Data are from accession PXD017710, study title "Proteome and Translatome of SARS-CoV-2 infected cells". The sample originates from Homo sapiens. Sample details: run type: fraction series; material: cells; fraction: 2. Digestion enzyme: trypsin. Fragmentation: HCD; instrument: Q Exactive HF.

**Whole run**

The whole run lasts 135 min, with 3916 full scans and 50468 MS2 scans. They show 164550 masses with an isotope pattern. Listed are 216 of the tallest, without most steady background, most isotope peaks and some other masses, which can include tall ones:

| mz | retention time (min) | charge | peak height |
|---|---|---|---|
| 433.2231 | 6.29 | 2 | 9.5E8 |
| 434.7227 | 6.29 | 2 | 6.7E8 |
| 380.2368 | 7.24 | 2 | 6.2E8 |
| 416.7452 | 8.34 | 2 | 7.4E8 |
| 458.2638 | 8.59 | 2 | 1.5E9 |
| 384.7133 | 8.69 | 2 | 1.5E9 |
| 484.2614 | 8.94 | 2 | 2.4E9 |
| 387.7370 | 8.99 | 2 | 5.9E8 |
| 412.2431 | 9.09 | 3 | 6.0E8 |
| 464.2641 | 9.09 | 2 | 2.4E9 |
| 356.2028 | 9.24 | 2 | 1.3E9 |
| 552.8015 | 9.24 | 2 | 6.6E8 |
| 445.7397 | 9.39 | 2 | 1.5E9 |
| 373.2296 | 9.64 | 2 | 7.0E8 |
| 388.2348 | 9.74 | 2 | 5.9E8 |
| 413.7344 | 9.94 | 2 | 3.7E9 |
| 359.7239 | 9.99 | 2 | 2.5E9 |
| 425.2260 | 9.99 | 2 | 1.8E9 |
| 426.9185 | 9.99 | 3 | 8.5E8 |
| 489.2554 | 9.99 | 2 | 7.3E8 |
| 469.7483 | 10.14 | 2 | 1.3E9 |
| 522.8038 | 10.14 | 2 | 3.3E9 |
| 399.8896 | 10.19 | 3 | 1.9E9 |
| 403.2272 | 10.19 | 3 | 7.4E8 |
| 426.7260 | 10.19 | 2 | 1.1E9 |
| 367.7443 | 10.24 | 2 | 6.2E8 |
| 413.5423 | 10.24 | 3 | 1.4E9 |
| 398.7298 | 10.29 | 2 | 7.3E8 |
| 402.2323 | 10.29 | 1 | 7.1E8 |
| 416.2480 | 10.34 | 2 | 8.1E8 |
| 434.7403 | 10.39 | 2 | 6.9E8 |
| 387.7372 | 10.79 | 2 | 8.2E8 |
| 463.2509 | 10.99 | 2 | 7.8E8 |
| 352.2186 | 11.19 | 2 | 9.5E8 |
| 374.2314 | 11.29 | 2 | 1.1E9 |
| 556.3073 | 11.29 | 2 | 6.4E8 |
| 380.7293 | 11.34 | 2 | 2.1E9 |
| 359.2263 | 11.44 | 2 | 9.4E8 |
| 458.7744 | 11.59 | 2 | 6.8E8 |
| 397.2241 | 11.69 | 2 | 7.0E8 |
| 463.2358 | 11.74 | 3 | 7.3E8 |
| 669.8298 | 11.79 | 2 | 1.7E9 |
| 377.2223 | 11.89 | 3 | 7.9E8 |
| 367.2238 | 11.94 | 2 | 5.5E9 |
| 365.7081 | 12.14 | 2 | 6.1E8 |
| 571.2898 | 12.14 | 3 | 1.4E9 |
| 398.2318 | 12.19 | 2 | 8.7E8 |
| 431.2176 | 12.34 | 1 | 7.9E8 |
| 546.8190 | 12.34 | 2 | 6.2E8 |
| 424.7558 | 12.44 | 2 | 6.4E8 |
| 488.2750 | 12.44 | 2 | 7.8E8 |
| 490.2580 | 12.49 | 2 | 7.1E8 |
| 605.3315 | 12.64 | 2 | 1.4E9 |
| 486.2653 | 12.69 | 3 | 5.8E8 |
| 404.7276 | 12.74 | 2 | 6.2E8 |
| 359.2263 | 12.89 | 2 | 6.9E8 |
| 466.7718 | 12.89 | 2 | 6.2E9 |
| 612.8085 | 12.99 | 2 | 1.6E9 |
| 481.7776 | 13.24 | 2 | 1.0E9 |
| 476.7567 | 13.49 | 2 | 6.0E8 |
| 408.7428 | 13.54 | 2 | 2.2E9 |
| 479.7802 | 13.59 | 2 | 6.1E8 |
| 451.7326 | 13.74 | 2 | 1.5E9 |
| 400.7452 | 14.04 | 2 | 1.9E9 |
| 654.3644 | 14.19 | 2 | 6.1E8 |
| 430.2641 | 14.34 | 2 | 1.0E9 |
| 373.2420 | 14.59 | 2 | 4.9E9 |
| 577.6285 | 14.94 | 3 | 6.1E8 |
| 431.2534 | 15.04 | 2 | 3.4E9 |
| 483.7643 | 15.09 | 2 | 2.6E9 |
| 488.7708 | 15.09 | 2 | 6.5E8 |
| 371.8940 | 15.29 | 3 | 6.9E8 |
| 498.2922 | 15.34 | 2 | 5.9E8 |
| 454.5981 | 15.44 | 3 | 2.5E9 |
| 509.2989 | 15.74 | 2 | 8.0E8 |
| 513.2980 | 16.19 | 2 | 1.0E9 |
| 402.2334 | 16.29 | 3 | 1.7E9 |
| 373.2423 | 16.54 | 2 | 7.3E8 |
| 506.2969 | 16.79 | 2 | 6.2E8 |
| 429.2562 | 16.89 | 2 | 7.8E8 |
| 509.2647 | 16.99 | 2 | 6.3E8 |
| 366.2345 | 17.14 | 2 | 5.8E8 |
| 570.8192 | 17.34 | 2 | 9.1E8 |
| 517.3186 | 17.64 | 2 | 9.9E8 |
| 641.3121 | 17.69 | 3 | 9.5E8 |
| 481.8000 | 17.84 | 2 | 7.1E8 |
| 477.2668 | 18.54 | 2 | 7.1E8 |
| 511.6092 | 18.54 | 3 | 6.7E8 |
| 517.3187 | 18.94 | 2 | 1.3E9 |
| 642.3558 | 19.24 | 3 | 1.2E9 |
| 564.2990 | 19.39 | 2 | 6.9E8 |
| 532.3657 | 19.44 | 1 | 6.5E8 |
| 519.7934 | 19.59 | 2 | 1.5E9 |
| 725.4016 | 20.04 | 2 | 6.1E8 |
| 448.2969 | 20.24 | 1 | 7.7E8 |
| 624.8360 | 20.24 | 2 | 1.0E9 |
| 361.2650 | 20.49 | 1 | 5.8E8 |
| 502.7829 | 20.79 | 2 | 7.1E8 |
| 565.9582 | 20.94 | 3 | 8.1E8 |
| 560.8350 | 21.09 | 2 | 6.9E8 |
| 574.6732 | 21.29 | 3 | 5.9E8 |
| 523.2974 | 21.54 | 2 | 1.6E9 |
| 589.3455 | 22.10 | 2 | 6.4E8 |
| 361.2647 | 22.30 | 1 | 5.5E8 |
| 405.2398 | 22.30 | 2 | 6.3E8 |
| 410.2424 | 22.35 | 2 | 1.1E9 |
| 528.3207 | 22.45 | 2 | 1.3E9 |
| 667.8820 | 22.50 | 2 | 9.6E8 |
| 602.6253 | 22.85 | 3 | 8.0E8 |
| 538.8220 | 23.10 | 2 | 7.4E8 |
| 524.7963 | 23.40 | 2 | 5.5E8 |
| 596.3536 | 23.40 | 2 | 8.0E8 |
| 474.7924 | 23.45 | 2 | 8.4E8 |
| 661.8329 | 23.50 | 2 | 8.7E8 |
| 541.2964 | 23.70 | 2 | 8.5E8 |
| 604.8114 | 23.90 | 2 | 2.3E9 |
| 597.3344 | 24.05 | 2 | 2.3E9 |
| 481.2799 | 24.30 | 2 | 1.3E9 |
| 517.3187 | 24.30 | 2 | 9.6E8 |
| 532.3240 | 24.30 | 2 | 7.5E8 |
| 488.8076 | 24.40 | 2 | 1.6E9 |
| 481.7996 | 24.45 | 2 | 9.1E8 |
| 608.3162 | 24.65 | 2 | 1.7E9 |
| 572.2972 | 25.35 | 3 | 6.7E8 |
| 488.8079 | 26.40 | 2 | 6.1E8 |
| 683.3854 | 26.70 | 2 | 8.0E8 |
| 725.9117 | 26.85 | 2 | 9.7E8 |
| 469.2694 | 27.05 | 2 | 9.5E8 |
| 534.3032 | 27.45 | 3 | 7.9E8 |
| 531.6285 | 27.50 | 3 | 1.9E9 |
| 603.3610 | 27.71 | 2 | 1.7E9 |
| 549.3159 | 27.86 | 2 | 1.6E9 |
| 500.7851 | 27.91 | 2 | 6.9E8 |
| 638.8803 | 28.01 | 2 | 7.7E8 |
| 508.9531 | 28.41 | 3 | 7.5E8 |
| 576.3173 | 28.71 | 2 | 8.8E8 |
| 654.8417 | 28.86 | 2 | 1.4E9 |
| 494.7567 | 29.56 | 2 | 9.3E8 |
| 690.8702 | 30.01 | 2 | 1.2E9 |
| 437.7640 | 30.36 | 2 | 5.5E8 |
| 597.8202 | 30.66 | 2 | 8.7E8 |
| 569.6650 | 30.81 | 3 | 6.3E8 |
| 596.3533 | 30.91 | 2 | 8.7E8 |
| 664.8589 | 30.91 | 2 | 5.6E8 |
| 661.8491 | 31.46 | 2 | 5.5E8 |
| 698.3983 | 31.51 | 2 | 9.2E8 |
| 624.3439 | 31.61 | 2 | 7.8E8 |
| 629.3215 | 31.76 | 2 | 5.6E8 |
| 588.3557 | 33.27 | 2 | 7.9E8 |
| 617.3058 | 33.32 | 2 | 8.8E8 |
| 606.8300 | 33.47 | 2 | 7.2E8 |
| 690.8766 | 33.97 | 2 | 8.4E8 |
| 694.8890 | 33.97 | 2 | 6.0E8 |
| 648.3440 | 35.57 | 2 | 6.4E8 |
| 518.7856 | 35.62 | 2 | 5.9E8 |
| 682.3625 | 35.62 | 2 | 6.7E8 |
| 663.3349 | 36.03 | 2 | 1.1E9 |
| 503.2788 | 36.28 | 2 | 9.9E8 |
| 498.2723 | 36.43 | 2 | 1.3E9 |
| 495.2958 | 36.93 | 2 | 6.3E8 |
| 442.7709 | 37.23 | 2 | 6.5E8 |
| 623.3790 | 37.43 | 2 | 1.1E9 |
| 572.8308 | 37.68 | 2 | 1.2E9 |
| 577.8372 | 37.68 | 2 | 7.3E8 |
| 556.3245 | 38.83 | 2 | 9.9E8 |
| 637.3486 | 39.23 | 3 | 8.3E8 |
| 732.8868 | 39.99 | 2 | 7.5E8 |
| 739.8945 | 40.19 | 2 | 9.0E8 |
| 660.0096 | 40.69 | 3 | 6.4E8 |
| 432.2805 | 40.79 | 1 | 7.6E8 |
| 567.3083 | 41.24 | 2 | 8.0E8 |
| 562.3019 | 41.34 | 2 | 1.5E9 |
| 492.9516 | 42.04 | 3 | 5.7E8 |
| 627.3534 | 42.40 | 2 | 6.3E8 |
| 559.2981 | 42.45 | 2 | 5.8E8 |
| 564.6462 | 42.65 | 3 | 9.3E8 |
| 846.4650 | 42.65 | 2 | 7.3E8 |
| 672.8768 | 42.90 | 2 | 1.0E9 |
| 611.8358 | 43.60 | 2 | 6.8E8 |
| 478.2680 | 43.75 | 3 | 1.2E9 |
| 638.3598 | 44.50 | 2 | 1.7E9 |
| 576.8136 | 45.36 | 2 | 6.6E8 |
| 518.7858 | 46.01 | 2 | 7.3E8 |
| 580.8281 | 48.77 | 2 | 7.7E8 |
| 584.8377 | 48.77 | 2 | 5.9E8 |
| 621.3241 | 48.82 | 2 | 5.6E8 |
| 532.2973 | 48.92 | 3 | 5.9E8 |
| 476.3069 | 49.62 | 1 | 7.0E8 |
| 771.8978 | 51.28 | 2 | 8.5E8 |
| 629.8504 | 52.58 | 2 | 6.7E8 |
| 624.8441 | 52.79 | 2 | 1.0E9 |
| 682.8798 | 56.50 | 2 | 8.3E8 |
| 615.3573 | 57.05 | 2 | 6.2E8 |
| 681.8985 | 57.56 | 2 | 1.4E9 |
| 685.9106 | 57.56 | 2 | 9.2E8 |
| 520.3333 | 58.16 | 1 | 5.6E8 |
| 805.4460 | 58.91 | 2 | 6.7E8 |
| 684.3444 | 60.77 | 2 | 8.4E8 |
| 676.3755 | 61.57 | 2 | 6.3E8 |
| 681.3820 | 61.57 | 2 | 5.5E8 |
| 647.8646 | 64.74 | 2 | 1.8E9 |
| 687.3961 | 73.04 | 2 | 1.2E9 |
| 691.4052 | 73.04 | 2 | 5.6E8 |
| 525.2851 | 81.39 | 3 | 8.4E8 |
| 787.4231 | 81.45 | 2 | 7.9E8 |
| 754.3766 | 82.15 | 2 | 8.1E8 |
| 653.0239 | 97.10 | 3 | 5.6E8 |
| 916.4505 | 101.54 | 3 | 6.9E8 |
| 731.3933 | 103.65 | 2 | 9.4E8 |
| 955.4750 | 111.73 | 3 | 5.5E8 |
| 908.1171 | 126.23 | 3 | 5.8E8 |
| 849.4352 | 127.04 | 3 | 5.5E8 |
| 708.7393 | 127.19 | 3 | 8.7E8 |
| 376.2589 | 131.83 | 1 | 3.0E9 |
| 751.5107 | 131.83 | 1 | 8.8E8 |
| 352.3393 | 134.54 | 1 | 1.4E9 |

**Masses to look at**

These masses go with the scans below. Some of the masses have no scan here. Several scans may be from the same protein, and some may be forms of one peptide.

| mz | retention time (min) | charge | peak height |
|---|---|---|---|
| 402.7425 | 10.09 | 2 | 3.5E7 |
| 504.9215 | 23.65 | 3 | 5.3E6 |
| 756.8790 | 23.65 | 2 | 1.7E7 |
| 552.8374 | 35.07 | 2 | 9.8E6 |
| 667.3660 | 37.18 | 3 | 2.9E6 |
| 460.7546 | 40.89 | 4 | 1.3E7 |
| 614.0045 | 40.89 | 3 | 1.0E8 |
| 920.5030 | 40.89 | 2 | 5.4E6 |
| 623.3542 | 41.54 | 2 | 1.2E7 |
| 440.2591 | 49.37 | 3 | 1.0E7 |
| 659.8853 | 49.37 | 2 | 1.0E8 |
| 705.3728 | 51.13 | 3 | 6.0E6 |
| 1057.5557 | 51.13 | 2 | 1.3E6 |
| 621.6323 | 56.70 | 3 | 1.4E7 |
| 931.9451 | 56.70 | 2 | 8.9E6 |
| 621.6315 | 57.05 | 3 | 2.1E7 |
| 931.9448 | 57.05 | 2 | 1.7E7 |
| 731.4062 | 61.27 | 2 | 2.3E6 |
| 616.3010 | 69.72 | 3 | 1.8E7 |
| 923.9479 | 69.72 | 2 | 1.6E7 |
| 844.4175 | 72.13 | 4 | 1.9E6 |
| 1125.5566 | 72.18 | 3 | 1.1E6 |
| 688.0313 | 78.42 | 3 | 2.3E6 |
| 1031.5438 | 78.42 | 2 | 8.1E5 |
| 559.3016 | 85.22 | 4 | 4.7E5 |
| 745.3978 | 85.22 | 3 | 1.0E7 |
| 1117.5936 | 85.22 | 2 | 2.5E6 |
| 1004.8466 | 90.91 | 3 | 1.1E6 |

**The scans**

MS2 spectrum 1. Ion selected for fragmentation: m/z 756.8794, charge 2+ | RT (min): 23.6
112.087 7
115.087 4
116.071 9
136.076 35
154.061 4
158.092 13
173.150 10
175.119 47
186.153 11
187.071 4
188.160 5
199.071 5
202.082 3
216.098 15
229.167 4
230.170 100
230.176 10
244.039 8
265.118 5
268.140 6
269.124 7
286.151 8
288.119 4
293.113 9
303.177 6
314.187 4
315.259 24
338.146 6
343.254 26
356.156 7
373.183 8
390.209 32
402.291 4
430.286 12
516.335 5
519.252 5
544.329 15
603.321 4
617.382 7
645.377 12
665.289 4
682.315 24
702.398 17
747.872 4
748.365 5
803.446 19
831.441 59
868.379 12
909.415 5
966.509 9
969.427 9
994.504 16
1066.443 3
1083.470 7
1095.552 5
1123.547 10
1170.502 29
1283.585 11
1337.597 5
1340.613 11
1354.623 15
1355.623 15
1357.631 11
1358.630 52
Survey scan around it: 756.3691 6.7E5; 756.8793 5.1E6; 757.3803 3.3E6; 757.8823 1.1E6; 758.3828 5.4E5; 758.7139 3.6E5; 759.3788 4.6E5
Best candidate: [TMT6plex]-LSNTGEYESQR
P(correct): 0.99
Other contenders: none
From: Isoform 2 of Probable thioesterase PNKD (PNKD, Q8N490-2)
Labelled peaks: 112.087 imm. R-NH3, 136.076 imm. Y, 158.092 y1-NH3, 175.119 y1, 187.071 GE internal, 202.082 SN internal, 216.098 NT internal, 230.170 tag ion, 265.118 EY-CO internal, 286.151 y2-NH3, 288.119 TGE internal, 293.113 EY internal, 303.177 y2, 315.259 a1, 343.254 b1, 373.183 y3-NH3, 390.209 y3, 402.291 a2, 430.286 b2, 516.335 a3, 519.252 y4, 544.329 b3, 617.382 a4, 645.377 b4, 665.289 y5-NH3, 682.315 y5, 702.398 b5, 747.872 precursor-H2O 2+, 748.365 precursor-NH3 2+, 803.446 a6, 831.441 b6, 868.379 y7, 966.509 a7, 969.427 y8, 994.504 b7, 1066.443 y9-NH3, 1083.470 y9, 1095.552 a8, 1123.547 b8, 1170.502 y10

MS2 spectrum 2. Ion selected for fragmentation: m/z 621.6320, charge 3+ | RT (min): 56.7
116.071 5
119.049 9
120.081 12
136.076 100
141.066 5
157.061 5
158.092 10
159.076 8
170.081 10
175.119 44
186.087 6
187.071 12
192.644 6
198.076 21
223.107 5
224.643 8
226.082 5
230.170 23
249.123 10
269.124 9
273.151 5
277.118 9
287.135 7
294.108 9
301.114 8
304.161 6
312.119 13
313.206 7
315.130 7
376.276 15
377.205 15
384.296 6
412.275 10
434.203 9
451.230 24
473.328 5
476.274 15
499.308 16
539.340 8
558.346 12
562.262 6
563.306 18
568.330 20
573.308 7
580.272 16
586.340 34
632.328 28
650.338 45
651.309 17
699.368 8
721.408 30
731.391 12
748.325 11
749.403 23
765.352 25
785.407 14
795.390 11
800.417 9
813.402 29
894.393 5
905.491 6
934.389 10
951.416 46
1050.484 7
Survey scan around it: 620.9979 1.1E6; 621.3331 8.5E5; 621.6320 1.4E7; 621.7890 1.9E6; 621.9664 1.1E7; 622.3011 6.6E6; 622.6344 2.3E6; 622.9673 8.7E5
Best candidate: [TMT6plex]-M[Oxidation]VSSYVGENAEFER
P(correct): 0.99
Other contenders: none
From: Succinyl-CoA:3-ketoacid coenzyme A transferase 1, mitochondrial (OXCT1, P55809)
Labelled peaks: 120.081 imm. F, 136.076 imm. Y, 158.092 y1-NH3, 159.076 GE-CO internal, 175.119 y1, 186.087 NA internal, 187.071 GE internal, 230.170 tag ion, 249.123 EF-CO internal, 277.118 EF internal, 287.135 y2-NH3, 301.114 GEN internal, 304.161 y2, 315.130 ENA internal, 377.205 b1, 412.275 b2-CH4SO, 434.203 y3-NH3, 451.230 y3, 476.274 b2, 499.308 b3-CH4SO, 562.262 y4-H2O, 563.306 b3, 580.272 y4, 586.340 b4-CH4SO, 632.328 b4-H2O, 650.338 b4, 651.309 y5, 748.325 y6-NH3, 749.403 b5-CH4SO, 765.352 y6, 785.407 a5, 795.390 b5-H2O, 813.402 b5, 894.393 y7, 905.491 b7-CH4SO, 934.389 y8-NH3, 951.416 y8, 1050.484 y9

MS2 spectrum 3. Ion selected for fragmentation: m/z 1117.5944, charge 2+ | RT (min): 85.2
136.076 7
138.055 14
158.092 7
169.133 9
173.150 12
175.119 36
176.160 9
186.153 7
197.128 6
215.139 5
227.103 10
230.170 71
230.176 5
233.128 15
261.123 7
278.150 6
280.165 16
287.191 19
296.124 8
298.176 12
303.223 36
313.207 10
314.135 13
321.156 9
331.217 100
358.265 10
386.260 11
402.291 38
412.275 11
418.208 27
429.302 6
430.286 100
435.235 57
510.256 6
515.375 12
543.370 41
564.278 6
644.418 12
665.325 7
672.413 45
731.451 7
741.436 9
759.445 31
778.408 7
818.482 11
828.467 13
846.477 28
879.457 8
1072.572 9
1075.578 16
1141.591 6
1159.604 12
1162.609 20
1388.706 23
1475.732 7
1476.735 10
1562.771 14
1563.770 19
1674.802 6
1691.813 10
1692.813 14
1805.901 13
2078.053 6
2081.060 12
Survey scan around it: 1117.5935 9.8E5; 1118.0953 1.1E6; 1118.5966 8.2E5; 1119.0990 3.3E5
Best candidate: [TMT6plex]-TVIESSPESPVTITEPYR
P(correct): 0.99
Other contenders: none
From: Gem-associated protein 5 (GEMIN5, Q8TEQ6)
Labelled peaks: 136.076 imm. Y, 158.092 y1-NH3, 169.133 PV-CO internal, 175.119 y1, 197.128 PV internal, 215.139 TI internal, 227.103 PE internal, 230.170 tag ion, 233.128 PY-CO internal, 261.123 PY internal, 280.165 PVT-H2O internal, 296.124 SPE-H2O internal, 298.176 PVT internal, 303.223 a1, 314.135 SPE internal, 321.156 y2-NH3, 331.217 b1, 402.291 a2, 412.275 b2-H2O, 418.208 y3-NH3, 430.286 b2, 435.235 y3, 510.256 PESPV internal, 515.375 a3, 543.370 b3, 564.278 y4, 644.418 a4, 665.325 y5, 672.413 b4, 731.451 a5, 741.436 b5-H2O, 759.445 b5, 778.408 y6, 818.482 a6, 828.467 b6-H2O, 846.477 b6, 879.457 y7, 1072.572 b8, 1075.578 y9, 1141.591 b9-H2O, 1159.604 b9, 1162.609 y10, 1388.706 y12, 1475.732 y13, 1476.735 y13 13C, 1562.771 y14, 1563.770 y14 13C, 1691.813 y15, 1692.813 y15 13C

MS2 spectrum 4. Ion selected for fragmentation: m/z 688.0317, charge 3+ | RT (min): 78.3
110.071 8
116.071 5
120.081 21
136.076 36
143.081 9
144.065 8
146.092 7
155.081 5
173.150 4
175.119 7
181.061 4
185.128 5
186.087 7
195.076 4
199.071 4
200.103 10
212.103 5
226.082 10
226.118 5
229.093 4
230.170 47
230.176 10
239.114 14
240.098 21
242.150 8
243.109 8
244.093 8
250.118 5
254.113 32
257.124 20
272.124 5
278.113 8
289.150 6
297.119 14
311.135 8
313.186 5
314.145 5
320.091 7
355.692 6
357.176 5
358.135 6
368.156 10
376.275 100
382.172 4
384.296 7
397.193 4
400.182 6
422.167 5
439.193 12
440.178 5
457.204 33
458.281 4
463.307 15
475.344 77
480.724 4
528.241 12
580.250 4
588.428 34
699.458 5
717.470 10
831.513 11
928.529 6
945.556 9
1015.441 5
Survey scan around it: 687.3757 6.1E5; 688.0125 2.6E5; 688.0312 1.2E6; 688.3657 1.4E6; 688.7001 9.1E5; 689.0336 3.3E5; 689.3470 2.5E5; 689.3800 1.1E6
Best candidate: [Acetyl]-TQQGAALQNYNNELVK[TMT6plex]
P(correct): 0.99
Other contenders: none
From: Microtubule nucleation factor SSNA1 (SSNA1, O43805)
Labelled peaks: 116.071 a1, 136.076 imm. Y, 143.081 AA internal, 144.065 b1, 185.128 AL internal, 186.087 QG internal, 200.103 GAA internal, 226.082 NE-H2O internal, 229.093 NN internal, 230.170 tag ion, 242.150 LQ internal, 243.109 QN internal, 244.093 NE internal, 250.118 NY-CO internal, 254.113 b2-H2O, 257.124 QQ internal, 272.124 b2, 278.113 NY internal, 313.186 ALQ internal, 314.145 QQG internal, 357.176 NEL internal, 358.135 NNE internal, 376.275 y1, 382.172 b3-H2O, 400.182 b3, 439.193 b4-H2O, 440.178 b4-NH3, 457.204 b4, 475.344 y2, 528.241 b5, 588.428 y3, 699.458 y4-H2O, 717.470 y4, 831.513 y5, 928.529 y6-NH3, 945.556 y6

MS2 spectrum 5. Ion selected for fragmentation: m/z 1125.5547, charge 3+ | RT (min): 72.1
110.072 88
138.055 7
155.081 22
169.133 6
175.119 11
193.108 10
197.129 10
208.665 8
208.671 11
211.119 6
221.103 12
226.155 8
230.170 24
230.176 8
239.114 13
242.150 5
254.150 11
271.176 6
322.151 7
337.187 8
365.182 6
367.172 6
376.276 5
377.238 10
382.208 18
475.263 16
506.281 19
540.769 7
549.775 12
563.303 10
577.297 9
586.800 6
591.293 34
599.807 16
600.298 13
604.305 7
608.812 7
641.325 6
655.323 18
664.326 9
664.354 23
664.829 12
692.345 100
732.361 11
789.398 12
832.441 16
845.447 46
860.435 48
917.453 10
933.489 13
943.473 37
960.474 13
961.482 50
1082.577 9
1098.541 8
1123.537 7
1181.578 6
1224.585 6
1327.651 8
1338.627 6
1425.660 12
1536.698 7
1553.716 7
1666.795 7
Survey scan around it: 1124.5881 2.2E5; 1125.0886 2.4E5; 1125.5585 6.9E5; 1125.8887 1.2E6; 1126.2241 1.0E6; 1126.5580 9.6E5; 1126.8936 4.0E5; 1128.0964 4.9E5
Best candidate: [TMT6plex]-FEGEPATHTQPGVQLQSNTYDLQESNVR
P(correct): 0.99
Other contenders: none
From: Septin-6 (SEPTIN6, Q14141)
Labelled peaks: 110.072 imm. H, 155.081 PG internal, 175.119 y1, 211.119 TH-CO internal, 221.103 TH-H2O internal, 230.170 tag ion, 239.114 TH internal, 242.150 QL internal, 254.150 PGV internal, 367.172 HTQ internal, 377.238 b1, 382.208 QPGV internal, 475.263 y4, 506.281 b2, 540.769 b8-H2O 2+, 549.775 b8 2+, 563.303 b3, 591.293 b9-H2O 2+, 600.298 b9 2+, 604.305 y5, 655.323 b10-H2O 2+, 664.326 b10 2+, 664.354 a4, 664.829 b10 2+ 13C, 692.345 b4, 732.361 y6, 789.398 b5, 832.441 a6, 845.447 y7, 860.435 b6, 933.489 a7, 943.473 b7-H2O, 960.474 y8, 961.482 b7, 1098.541 b8, 1123.537 y9, 1181.578 b9-H2O, 1224.585 y10, 1327.651 b10, 1338.627 y11, 1425.660 y12, 1536.698 y13-NH3, 1553.716 y13, 1666.795 y14

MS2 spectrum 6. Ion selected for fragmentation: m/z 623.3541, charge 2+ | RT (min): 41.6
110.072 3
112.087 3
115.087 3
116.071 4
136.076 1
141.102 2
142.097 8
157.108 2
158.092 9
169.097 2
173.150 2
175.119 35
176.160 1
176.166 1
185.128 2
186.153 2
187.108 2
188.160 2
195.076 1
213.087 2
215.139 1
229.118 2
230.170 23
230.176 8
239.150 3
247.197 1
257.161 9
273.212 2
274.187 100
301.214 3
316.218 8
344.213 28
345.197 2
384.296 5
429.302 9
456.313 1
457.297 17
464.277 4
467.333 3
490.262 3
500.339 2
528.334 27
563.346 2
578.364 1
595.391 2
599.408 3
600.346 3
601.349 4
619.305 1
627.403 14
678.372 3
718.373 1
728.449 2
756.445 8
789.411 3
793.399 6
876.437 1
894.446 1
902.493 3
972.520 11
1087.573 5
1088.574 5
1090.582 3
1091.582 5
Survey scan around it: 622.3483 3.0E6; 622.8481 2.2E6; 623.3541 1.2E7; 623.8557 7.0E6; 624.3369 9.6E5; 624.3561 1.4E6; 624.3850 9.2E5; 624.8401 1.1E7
Best candidate: [TMT6plex]-NIAVETDVR
P(correct): 0.99
Other contenders: none
From: Ashwin (C2orf49, Q9BVC5)
Labelled peaks: 112.087 imm. R-NH3, 157.108 y1-H2O, 158.092 y1-NH3, 175.119 y1, 185.128 IA internal, 229.118 VE internal, 230.170 tag ion, 257.161 y2-NH3, 274.187 y2, 316.218 a1, 344.213 b1, 429.302 a2, 457.297 b2, 490.262 y4, 500.339 a3, 528.334 b3, 599.408 a4, 619.305 y5, 627.403 b4, 718.373 y6, 728.449 a5, 756.445 b5, 789.411 y7, 902.493 y8, 972.520 b7

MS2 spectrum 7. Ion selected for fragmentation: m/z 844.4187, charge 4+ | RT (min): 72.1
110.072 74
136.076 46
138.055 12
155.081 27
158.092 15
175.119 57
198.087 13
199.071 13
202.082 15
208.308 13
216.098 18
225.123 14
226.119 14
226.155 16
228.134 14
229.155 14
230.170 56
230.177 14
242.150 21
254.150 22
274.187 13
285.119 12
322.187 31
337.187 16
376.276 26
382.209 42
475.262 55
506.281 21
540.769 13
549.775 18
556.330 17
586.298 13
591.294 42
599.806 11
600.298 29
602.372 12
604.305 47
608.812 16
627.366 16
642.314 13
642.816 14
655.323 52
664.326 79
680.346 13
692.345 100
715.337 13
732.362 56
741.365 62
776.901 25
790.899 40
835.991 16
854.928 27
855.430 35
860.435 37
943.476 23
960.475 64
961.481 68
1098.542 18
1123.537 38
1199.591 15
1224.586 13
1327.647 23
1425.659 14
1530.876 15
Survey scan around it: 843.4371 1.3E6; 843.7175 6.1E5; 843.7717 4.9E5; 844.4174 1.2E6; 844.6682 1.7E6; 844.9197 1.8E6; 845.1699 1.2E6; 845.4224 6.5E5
The same neutral mass as scan 5, in a different charge state and at about the same time. Recurring here: scan 5's y1, y4, y5, y6, y8, y9, y10 and y12.
Best candidate: [TMT6plex]-FEGEPATHTQPGVQLQSNTYDLQESNVR
P(correct): 0.99
Other contenders: none
From: Septin-6 (SEPTIN6, Q14141)
Labelled peaks: 110.072 imm. H, 136.076 imm. Y, 155.081 PG internal, 158.092 y1-NH3, 175.119 y1, 198.087 QS-H2O internal, 202.082 SN internal, 216.098 QS internal, 226.119 QP internal, 228.134 VQ internal, 230.170 tag ion, 242.150 QL internal, 254.150 PGV internal, 274.187 y2, 382.209 QPGV internal, 475.262 y4, 506.281 b2, 540.769 b8-H2O 2+, 549.775 b8 2+, 586.298 y5-H2O, 591.294 b9-H2O 2+, 600.298 b9 2+, 604.305 y5, 655.323 b10-H2O 2+, 664.326 b10 2+, 692.345 b4, 715.337 y6-NH3, 732.362 y6, 741.365 b12 2+, 790.899 b13 2+, 854.928 b14 2+, 855.430 b14 2+ 13C, 860.435 b6, 943.476 b7-H2O, 960.475 y8, 961.481 b7, 1098.542 b8, 1123.537 y9, 1199.591 b9, 1224.586 y10, 1327.647 b10, 1425.659 y12

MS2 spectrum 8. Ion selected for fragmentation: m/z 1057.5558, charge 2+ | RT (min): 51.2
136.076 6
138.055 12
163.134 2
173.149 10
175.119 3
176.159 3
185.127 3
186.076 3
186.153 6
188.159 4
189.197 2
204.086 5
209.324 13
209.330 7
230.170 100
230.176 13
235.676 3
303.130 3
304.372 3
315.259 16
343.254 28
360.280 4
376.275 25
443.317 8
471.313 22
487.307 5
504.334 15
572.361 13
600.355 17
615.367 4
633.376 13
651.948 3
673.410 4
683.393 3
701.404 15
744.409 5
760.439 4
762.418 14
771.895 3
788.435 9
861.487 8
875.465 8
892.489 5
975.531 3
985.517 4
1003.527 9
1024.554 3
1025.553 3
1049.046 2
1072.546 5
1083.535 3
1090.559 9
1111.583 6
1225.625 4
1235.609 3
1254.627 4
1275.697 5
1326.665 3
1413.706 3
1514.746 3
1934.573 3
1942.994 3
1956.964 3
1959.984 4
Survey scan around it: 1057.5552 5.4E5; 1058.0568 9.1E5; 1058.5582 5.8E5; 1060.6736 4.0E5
Best candidate: [TMT6plex]-LQETSSQSYVEEQK[TMT6plex]
P(correct): 0.99
Other contenders: none
From: Protein KRI1 homolog (KRI1, Q8N9T8)
Labelled peaks: 136.076 imm. Y, 230.170 tag ion, 303.130 SSQ internal, 315.259 a1, 343.254 b1, 376.275 y1, 443.317 a2, 471.313 b2, 487.307 y2-NH3, 504.334 y2, 572.361 a3, 600.355 b3, 615.367 y3-H2O, 633.376 y3, 673.410 a4, 683.393 b4-H2O, 701.404 b4, 744.409 y4-H2O, 760.439 a5, 762.418 y4, 788.435 b5, 861.487 y5, 875.465 b6, 975.531 a7, 985.517 b7-H2O, 1003.527 b7, 1024.554 y6, 1025.553 y6 13C, 1049.046 precursor-NH3 2+, 1072.546 b8-H2O, 1090.559 b8, 1111.583 y7, 1235.609 b9-H2O, 1326.665 y9, 1413.706 y10, 1514.746 y11

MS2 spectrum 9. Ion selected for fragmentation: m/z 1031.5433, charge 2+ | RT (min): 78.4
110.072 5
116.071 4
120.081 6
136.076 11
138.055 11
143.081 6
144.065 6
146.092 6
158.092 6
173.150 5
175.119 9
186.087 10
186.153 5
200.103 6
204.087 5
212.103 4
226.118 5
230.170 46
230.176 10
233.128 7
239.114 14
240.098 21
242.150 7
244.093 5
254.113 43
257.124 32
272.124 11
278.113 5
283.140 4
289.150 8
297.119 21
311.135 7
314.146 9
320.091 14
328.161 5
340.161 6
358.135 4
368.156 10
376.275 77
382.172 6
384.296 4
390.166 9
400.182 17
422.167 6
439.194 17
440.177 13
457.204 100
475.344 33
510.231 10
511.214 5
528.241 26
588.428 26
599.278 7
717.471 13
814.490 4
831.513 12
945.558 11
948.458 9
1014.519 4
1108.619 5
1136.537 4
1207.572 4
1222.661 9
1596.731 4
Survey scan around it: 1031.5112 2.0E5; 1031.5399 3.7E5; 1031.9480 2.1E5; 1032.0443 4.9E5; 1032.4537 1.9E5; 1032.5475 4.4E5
The same neutral mass as scan 4, at another charge and at about the same time. Shared peaks include that scan's b4, b5, y1, y2, y3, y4, y5 and y6.
Best candidate: [Acetyl]-TQQGAALQNYNNELVK[TMT6plex]
P(correct): 0.99
Other contenders: none
From: Microtubule nucleation factor SSNA1 (SSNA1, O43805)
Labelled peaks: 116.071 a1, 136.076 imm. Y, 143.081 AA internal, 144.065 b1, 158.092 QG-CO internal, 186.087 QG internal, 200.103 GAA internal, 230.170 tag ion, 242.150 LQ internal, 244.093 NE internal, 254.113 b2-H2O, 257.124 QQ internal, 272.124 b2, 278.113 NY internal, 314.146 QQG internal, 328.161 QGAA internal, 358.135 NNE internal, 376.275 y1, 382.172 b3-H2O, 400.182 b3, 439.194 b4-H2O, 440.177 b4-NH3, 457.204 b4, 475.344 y2, 510.231 b5-H2O, 511.214 b5-NH3, 528.241 b5, 588.428 y3, 599.278 b6, 717.471 y4, 814.490 y5-NH3, 831.513 y5, 945.558 y6, 1108.619 y7, 1222.661 y8

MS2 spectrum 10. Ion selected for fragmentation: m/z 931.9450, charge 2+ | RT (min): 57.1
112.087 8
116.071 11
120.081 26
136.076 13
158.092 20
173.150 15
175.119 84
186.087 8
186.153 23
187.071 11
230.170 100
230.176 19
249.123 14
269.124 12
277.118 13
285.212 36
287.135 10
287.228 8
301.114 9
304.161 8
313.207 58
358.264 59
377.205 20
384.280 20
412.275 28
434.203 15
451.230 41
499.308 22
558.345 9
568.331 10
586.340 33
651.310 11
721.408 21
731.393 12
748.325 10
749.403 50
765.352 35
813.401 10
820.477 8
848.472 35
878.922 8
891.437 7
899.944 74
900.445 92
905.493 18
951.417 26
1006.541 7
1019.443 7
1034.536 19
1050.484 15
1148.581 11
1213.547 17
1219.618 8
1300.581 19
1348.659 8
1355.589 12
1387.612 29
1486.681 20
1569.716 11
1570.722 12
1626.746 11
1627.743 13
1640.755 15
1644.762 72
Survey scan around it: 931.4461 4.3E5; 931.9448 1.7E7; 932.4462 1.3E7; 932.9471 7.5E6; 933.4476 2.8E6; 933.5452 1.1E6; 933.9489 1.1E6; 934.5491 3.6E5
Same neutral mass as scan 2, at another charge and at about the same time. Shared peaks include that scan's b5, y1, y2, y3, y5, y6, y8 and y9.
Best candidate: [TMT6plex]-M[Oxidation]VSSYVGENAEFER
P(correct): 0.99
Other contenders: none
From: Succinyl-CoA:3-ketoacid coenzyme A transferase 1, mitochondrial (OXCT1, P55809)
Labelled peaks: 112.087 imm. R-NH3, 120.081 imm. F, 136.076 imm. Y, 158.092 y1-NH3, 175.119 y1, 230.170 tag ion, 287.135 y2-NH3, 301.114 GEN internal, 304.161 y2, 377.205 b1, 412.275 b2-CH4SO, 434.203 y3-NH3, 451.230 y3, 499.308 b3-CH4SO, 586.340 b4-CH4SO, 651.310 y5, 748.325 y6-NH3, 749.403 b5-CH4SO, 765.352 y6, 813.401 b5, 848.472 b6-CH4SO, 899.944 precursor-CH4SO 2+, 900.445 precursor-CH4SO 2+ 13C, 905.493 b7-CH4SO, 951.417 y8, 1034.536 b8-CH4SO, 1050.484 y9, 1148.581 b9-CH4SO, 1213.547 y10, 1219.618 b10-CH4SO, 1300.581 y11, 1348.659 b11-CH4SO, 1387.612 y12, 1486.681 y13

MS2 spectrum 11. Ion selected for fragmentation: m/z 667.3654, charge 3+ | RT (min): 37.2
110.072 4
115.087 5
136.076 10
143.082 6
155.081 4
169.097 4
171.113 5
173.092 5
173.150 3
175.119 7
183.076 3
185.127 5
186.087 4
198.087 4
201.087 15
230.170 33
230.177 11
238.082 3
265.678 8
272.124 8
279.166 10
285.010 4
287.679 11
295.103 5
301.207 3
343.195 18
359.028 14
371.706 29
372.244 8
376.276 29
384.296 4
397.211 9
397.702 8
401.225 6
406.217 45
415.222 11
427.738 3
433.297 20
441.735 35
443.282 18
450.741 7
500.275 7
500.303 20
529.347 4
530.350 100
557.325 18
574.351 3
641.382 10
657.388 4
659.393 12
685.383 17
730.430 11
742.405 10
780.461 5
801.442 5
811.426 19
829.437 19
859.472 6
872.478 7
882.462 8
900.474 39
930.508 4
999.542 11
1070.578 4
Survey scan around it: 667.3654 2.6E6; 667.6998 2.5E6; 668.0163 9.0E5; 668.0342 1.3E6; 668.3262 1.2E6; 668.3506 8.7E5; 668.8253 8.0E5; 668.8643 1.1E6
Best candidate: [TMT6plex]-AAAGGQGSAVAAEAEPGK[TMT6plex]
P(correct): 0.99
Other contenders: none
From: Egl nine homolog 1 (EGLN1, Q9GZT9)
Labelled peaks: 115.087 AA-CO internal, 143.082 AA internal, 155.081 PG internal, 171.113 AV internal, 173.092 AE-CO internal, 183.076 AE-H2O internal, 186.087 GQ internal, 201.087 AE internal, 230.170 tag ion, 265.678 y3 2+, 272.124 AAE internal, 301.207 b1, 372.244 b2, 376.276 y1, 433.297 y2, 443.282 b3, 500.303 b4, 530.350 y3, 557.325 b5, 641.382 y4-H2O, 657.388 a6, 659.393 y4, 685.383 b6, 730.430 y5, 742.405 b7, 801.442 a8, 811.426 b8-H2O, 829.437 b8, 859.472 y6, 872.478 a9, 882.462 b9-H2O, 900.474 b9, 930.508 y7, 999.542 b10, 1070.578 b11

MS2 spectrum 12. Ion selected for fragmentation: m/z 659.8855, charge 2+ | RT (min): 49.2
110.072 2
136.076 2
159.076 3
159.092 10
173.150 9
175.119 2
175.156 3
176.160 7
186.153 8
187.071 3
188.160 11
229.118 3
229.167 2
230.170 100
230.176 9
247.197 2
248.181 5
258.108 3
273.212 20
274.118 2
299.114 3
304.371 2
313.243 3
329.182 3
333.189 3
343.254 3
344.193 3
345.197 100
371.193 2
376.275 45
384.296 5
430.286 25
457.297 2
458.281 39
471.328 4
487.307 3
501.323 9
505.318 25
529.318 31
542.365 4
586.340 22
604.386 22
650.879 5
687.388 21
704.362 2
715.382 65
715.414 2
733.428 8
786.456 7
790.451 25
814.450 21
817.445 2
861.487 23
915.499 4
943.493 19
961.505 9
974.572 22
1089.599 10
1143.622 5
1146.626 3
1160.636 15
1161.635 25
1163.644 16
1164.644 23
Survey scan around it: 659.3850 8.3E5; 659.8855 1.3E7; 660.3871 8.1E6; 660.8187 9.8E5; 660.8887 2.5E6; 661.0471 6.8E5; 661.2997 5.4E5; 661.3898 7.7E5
Best candidate: [TMT6plex]-DLAGEVEK[TMT6plex]
P(correct): 0.99
Other contenders: none
From: AP-1 complex subunit gamma-1 (AP1G1, O43747)
Labelled peaks: 159.076 GE-CO internal, 187.071 GE internal, 229.118 EV internal, 230.170 tag ion, 258.108 AGE internal, 345.197 b1, 371.193 LAGE internal, 376.275 y1, 430.286 a2, 458.281 b2, 487.307 y2-H2O, 501.323 a3, 505.318 y2, 529.318 b3, 586.340 b4, 604.386 y3, 650.879 precursor-H2O 2+, 687.388 a5, 715.382 b5, 715.414 y4-H2O, 733.428 y4, 786.456 a6, 790.451 y5, 814.450 b6, 861.487 y6, 915.499 a7, 943.493 b7, 974.572 y7

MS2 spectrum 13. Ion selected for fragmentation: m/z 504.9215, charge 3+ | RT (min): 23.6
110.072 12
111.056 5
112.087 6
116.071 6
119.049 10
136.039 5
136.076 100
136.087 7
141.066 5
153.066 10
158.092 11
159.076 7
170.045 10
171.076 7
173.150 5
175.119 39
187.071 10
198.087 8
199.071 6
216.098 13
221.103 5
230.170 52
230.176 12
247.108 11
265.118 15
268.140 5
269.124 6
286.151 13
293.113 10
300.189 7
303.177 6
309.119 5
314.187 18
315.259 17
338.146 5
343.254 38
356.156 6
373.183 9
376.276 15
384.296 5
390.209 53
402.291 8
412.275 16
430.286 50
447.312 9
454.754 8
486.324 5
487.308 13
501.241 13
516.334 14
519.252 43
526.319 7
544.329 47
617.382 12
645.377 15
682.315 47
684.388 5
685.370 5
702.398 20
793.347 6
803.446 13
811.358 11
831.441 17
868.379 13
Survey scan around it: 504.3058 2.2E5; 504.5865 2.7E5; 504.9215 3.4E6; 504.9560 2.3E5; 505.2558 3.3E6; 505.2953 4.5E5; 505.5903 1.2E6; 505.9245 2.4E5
Same neutral mass as scan 1, in a different charge state and at about the same time. Recurring here: scan 1's b5, b6, y1, y2, y3, y4, y5 and y7.
Best candidate: [TMT6plex]-LSNTGEYESQR
P(correct): 0.99
Other contenders: none
From: Isoform 2 of Probable thioesterase PNKD (PNKD, Q8N490-2)
Labelled peaks: 112.087 imm. R-NH3, 136.076 imm. Y, 141.066 TG-H2O internal, 158.092 y1-NH3, 159.076 TG internal, 175.119 y1, 187.071 GE internal, 198.087 NT-H2O internal, 216.098 NT internal, 230.170 tag ion, 265.118 EY-CO internal, 286.151 y2-NH3, 293.113 EY internal, 303.177 y2, 315.259 a1, 343.254 b1, 373.183 y3-NH3, 390.209 y3, 402.291 a2, 412.275 b2-H2O, 430.286 b2, 501.241 y4-H2O, 516.334 a3, 519.252 y4, 526.319 b3-H2O, 544.329 b3, 617.382 a4, 645.377 b4, 682.315 y5, 684.388 b5-H2O, 685.370 b5-NH3, 702.398 b5, 793.347 y6-H2O, 803.446 a6, 811.358 y6, 831.441 b6, 868.379 y7

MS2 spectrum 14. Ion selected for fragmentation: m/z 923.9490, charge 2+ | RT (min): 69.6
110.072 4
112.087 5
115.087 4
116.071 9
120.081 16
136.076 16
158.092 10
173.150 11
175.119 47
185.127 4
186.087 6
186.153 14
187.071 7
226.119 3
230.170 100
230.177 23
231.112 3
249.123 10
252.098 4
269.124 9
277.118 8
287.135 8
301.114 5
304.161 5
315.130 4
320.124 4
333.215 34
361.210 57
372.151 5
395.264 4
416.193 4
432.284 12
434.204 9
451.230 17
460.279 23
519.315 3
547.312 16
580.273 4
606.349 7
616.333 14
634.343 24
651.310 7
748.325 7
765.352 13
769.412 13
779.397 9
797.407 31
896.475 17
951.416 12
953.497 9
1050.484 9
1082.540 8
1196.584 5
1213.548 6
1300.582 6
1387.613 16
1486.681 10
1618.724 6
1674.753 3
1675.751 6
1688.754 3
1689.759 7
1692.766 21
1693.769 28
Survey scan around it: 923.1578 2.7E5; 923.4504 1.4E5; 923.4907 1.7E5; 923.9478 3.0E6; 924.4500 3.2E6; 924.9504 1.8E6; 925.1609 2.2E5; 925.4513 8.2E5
Against scan 2, this peptide measures about 15.99 Da lighter. Recurring here: that scan's y1, y2, y3, y4, y5, y6, y8 and y9. Shifted by that mass: scan 2's b1 to 361.210, b2 to 460.279, b3 to 547.312, b4 to 634.343, b5 to 797.407.
Best candidate: [TMT6plex]-MVSSYVGENAEFER
P(correct): 0.99
Other contenders: none
From: Succinyl-CoA:3-ketoacid coenzyme A transferase 1, mitochondrial (OXCT1, P55809)
Labelled peaks: 112.087 imm. R-NH3, 120.081 imm. F, 136.076 imm. Y, 158.092 y1-NH3, 175.119 y1, 186.087 NA internal, 187.071 GE internal, 230.170 tag ion, 249.123 EF-CO internal, 277.118 EF internal, 287.135 y2-NH3, 301.114 GEN internal, 304.161 y2, 315.130 ENA internal, 333.215 a1, 361.210 b1, 372.151 GENA internal, 432.284 a2, 434.204 y3-NH3, 451.230 y3, 460.279 b2, 519.315 a3, 547.312 b3, 580.273 y4, 606.349 a4, 616.333 b4-H2O, 634.343 b4, 651.310 y5, 748.325 y6-NH3, 765.352 y6, 769.412 a5, 779.397 b5-H2O, 797.407 b5, 896.475 b6, 951.416 y8, 953.497 b7, 1050.484 y9, 1082.540 b8, 1196.584 b9, 1213.548 y10, 1300.582 y11, 1387.613 y12, 1486.681 y13

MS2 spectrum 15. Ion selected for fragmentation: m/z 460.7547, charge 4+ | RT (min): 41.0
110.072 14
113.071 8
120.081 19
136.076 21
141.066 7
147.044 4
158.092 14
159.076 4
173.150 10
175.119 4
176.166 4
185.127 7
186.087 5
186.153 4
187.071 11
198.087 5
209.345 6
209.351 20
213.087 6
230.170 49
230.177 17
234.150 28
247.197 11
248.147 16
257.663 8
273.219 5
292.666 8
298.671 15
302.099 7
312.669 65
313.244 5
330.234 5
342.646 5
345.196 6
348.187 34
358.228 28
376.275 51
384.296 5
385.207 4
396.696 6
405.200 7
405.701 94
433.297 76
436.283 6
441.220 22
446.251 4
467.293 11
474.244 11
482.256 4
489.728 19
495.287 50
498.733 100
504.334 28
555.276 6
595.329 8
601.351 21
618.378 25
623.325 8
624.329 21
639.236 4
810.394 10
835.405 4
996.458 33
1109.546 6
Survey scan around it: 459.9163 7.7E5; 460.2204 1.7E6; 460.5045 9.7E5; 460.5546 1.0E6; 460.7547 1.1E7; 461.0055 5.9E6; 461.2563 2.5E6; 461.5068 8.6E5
Best candidate: [TMT6plex]-QHEADADLINAGK[TMT6plex]
P(correct): 0.99
Other contenders: none
From: Succinyl-CoA:3-ketoacid coenzyme A transferase 1, mitochondrial (OXCT1, P55809)
Labelled peaks: 110.072 imm. H, 158.092 NA-CO internal, 159.076 AD-CO internal, 186.087 NA internal, 187.071 AD internal, 230.170 tag ion, 248.147 b2 2+, 302.099 DAD internal, 312.669 b3 2+, 330.234 a1, 348.187 b4 2+, 358.228 b1, 376.275 y1, 396.696 b5-H2O 2+, 405.701 b5 2+, 433.297 y2, 441.220 b6 2+, 467.293 a2, 489.728 b7-H2O 2+, 495.287 b2, 498.733 b7 2+, 504.334 y3, 555.276 b8 2+, 601.351 y4-NH3, 618.378 y4, 624.329 b3, 810.394 b5, 996.458 b7, 1109.546 b8

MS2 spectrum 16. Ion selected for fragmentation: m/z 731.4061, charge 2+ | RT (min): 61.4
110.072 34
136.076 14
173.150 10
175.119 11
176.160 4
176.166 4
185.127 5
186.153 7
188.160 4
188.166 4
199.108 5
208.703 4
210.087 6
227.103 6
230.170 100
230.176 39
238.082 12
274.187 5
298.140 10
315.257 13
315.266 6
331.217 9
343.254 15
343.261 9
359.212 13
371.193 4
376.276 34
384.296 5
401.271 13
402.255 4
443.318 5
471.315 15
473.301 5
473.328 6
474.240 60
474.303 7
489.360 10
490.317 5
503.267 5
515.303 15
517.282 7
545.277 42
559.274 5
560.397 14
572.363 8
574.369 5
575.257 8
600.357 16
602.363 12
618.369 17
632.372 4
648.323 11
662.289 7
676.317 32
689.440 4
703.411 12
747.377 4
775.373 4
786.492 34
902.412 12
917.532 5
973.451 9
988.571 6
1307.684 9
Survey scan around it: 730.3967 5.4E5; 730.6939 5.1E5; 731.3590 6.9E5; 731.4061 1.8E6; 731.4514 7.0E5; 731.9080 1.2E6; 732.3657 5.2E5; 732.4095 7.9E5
Best candidate: [TMT6plex]-EDAMPEALK[TMT6plex]
P(correct): 0.99
Other contenders: none
From: FERM, ARHGEF and pleckstrin domain-containing protein 1 (FARP1, Q9Y4F1)
Labelled peaks: 230.170 tag ion, 298.140 PEA internal, 331.217 a1, 359.212 b1, 376.276 y1, 474.240 b2, 489.360 y2, 517.282 a3, 545.277 b3, 560.397 y3, 648.323 a4, 676.317 b4, 689.440 y4, 786.492 y5, 902.412 b6, 917.532 y6, 973.451 b7, 988.571 y7

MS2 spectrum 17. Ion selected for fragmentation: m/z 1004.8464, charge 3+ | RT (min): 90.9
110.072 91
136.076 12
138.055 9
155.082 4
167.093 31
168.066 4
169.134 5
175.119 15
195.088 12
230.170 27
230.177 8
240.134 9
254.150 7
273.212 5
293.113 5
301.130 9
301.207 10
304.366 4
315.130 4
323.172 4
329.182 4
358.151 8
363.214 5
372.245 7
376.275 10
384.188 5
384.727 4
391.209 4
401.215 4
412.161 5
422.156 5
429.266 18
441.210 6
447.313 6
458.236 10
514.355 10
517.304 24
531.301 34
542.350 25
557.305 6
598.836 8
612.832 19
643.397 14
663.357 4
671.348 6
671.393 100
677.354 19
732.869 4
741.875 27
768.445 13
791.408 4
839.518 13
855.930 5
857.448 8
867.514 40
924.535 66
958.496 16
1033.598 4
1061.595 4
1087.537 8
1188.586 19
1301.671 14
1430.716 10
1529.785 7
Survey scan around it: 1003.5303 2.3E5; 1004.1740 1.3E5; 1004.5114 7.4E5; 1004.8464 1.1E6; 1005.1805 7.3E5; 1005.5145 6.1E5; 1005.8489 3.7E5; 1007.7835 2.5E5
Best candidate: [TMT6plex]-AAGLEPVGHYEEVELTETSVNVGPER at M+1
P(correct): 0.99
Other contenders: none
From: Ribosomal protein S6 kinase beta-2 (RPS6KB2, Q9UBS0)
Labelled peaks: 110.072 imm. H, 136.076 imm. Y, 155.082 GP internal, 167.093 GH-CO internal, 175.119 y1, 195.088 GH internal, 230.170 tag ion, 254.150 PVG internal, 273.212 a1, 293.113 YE internal, 301.130 HY internal, 301.207 b1, 358.151 GHY internal, 372.245 b2, 384.188 y3-NH3, 391.209 PVGH internal, 401.215 y3, 422.156 YEE internal, 429.266 b3, 441.210 y4-NH3, 458.236 y4, 514.355 a4, 531.301 b9 2+, 542.350 b4, 557.305 y5, 612.832 b10 2+, 643.397 a5, 671.348 y6, 671.393 b5, 677.354 b11 2+, 732.869 b12-H2O 2+, 741.875 b12 2+, 768.445 b6, 791.408 b13 2+, 839.518 a7, 855.930 b14 2+, 857.448 y8, 867.514 b7, 924.535 b8, 958.496 y9, 1033.598 a9, 1061.595 b9, 1087.537 y10, 1188.586 y11, 1301.671 y12, 1430.716 y13, 1529.785 y14

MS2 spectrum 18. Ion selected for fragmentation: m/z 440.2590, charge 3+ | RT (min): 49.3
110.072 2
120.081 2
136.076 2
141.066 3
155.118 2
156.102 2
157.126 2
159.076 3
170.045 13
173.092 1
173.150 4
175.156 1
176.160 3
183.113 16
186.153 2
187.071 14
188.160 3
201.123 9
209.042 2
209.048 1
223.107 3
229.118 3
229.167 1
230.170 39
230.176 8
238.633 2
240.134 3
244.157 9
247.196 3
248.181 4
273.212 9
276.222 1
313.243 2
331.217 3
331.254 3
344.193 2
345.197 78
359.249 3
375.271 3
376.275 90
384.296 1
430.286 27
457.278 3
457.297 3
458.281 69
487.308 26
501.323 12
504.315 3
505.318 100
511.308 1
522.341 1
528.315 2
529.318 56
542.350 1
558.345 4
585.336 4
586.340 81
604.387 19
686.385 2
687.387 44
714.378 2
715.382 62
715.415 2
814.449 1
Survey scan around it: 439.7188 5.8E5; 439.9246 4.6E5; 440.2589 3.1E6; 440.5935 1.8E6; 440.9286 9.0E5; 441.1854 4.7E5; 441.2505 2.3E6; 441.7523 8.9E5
Same neutral mass as scan 12, at another charge and at about the same time. Shared peaks include that scan's b2, b3, b4, b5, b6, y1, y2 and y3.
Best candidate: [TMT6plex]-DLAGEVEK[TMT6plex]
P(correct): 0.99
Other contenders: none
From: AP-1 complex subunit gamma-1 (AP1G1, O43747)
Labelled peaks: 159.076 GE-CO internal, 187.071 GE internal, 201.123 EV-CO internal, 229.118 EV internal, 230.170 tag ion, 244.157 y2-H2O 2+, 345.197 b1, 359.249 y1-NH3, 376.275 y1, 430.286 a2, 458.281 b2, 487.308 y2-H2O, 501.323 a3, 505.318 y2, 511.308 b3-H2O, 529.318 b3, 558.345 a4, 586.340 b4, 604.387 y3, 687.387 a5, 715.382 b5, 715.415 y4-H2O, 814.449 b6

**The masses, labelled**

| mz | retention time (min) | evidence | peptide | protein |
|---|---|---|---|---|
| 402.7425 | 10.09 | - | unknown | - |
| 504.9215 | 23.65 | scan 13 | [TMT6plex]-LSNTGEYESQR | PNKD |
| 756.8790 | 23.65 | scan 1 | [TMT6plex]-LSNTGEYESQR | PNKD |
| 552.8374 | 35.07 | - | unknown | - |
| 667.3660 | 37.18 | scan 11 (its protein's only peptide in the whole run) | [TMT6plex]-AAAGGQGSAVAAEAEPGK[TMT6plex] | EGLN1 (rests on one peptide) |
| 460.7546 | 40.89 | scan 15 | [TMT6plex]-QHEADADLINAGK[TMT6plex] | OXCT1 |
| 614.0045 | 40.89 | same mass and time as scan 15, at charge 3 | [TMT6plex]-QHEADADLINAGK[TMT6plex] | OXCT1 |
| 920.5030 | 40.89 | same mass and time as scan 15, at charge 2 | [TMT6plex]-QHEADADLINAGK[TMT6plex] | OXCT1 |
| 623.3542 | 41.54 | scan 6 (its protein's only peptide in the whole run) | [TMT6plex]-NIAVETDVR | C2orf49 (rests on one peptide) |
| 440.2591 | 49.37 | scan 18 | [TMT6plex]-DLAGEVEK[TMT6plex] | AP1G1 |
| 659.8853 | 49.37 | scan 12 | [TMT6plex]-DLAGEVEK[TMT6plex] | AP1G1 |
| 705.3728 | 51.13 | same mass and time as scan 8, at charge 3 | [TMT6plex]-LQETSSQSYVEEQK[TMT6plex] | KRI1 |
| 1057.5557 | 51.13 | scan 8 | [TMT6plex]-LQETSSQSYVEEQK[TMT6plex] | KRI1 |
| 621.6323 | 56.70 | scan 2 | [TMT6plex]-M[Oxidation]VSSYVGENAEFER | OXCT1 |
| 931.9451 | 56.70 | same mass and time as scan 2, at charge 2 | [TMT6plex]-M[Oxidation]VSSYVGENAEFER | OXCT1 |
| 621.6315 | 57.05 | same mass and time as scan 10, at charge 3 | [TMT6plex]-M[Oxidation]VSSYVGENAEFER | OXCT1 |
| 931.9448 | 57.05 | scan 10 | [TMT6plex]-M[Oxidation]VSSYVGENAEFER | OXCT1 |
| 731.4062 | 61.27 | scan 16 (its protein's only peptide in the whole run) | [TMT6plex]-EDAMPEALK[TMT6plex] | FARP1 (rests on one peptide) |
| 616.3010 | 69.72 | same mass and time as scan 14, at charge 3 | [TMT6plex]-MVSSYVGENAEFER | OXCT1 |
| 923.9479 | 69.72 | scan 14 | [TMT6plex]-MVSSYVGENAEFER | OXCT1 |
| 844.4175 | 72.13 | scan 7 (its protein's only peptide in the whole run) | [TMT6plex]-FEGEPATHTQPGVQLQSNTYDLQESNVR | SEPTIN6 (rests on one peptide) |
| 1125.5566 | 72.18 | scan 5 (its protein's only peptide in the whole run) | [TMT6plex]-FEGEPATHTQPGVQLQSNTYDLQESNVR | SEPTIN6 (rests on one peptide) |
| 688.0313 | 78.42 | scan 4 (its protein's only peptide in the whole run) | [Acetyl]-TQQGAALQNYNNELVK[TMT6plex] | SSNA1 (rests on one peptide) |
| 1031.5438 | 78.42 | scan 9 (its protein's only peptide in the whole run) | [Acetyl]-TQQGAALQNYNNELVK[TMT6plex] | SSNA1 (rests on one peptide) |
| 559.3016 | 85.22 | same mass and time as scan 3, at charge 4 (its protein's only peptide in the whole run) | [TMT6plex]-TVIESSPESPVTITEPYR | GEMIN5 (rests on one peptide) |
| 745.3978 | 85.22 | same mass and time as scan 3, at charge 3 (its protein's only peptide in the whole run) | [TMT6plex]-TVIESSPESPVTITEPYR | GEMIN5 (rests on one peptide) |
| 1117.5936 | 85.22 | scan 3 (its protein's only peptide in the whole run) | [TMT6plex]-TVIESSPESPVTITEPYR | GEMIN5 (rests on one peptide) |
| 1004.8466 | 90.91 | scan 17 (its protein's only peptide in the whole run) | [TMT6plex]-AAGLEPVGHYEEVELTETSVNVGPER at M+1 | RPS6KB2 (rests on one peptide) |

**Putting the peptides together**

- Scans 2, 10, 14 and 15: 2 peptides of Succinyl-CoA:3-ketoacid coenzyme A transferase 1, mitochondrial (OXCT1, P55809). These scans cover residues 111-124 and 356-368 of its 520 residues.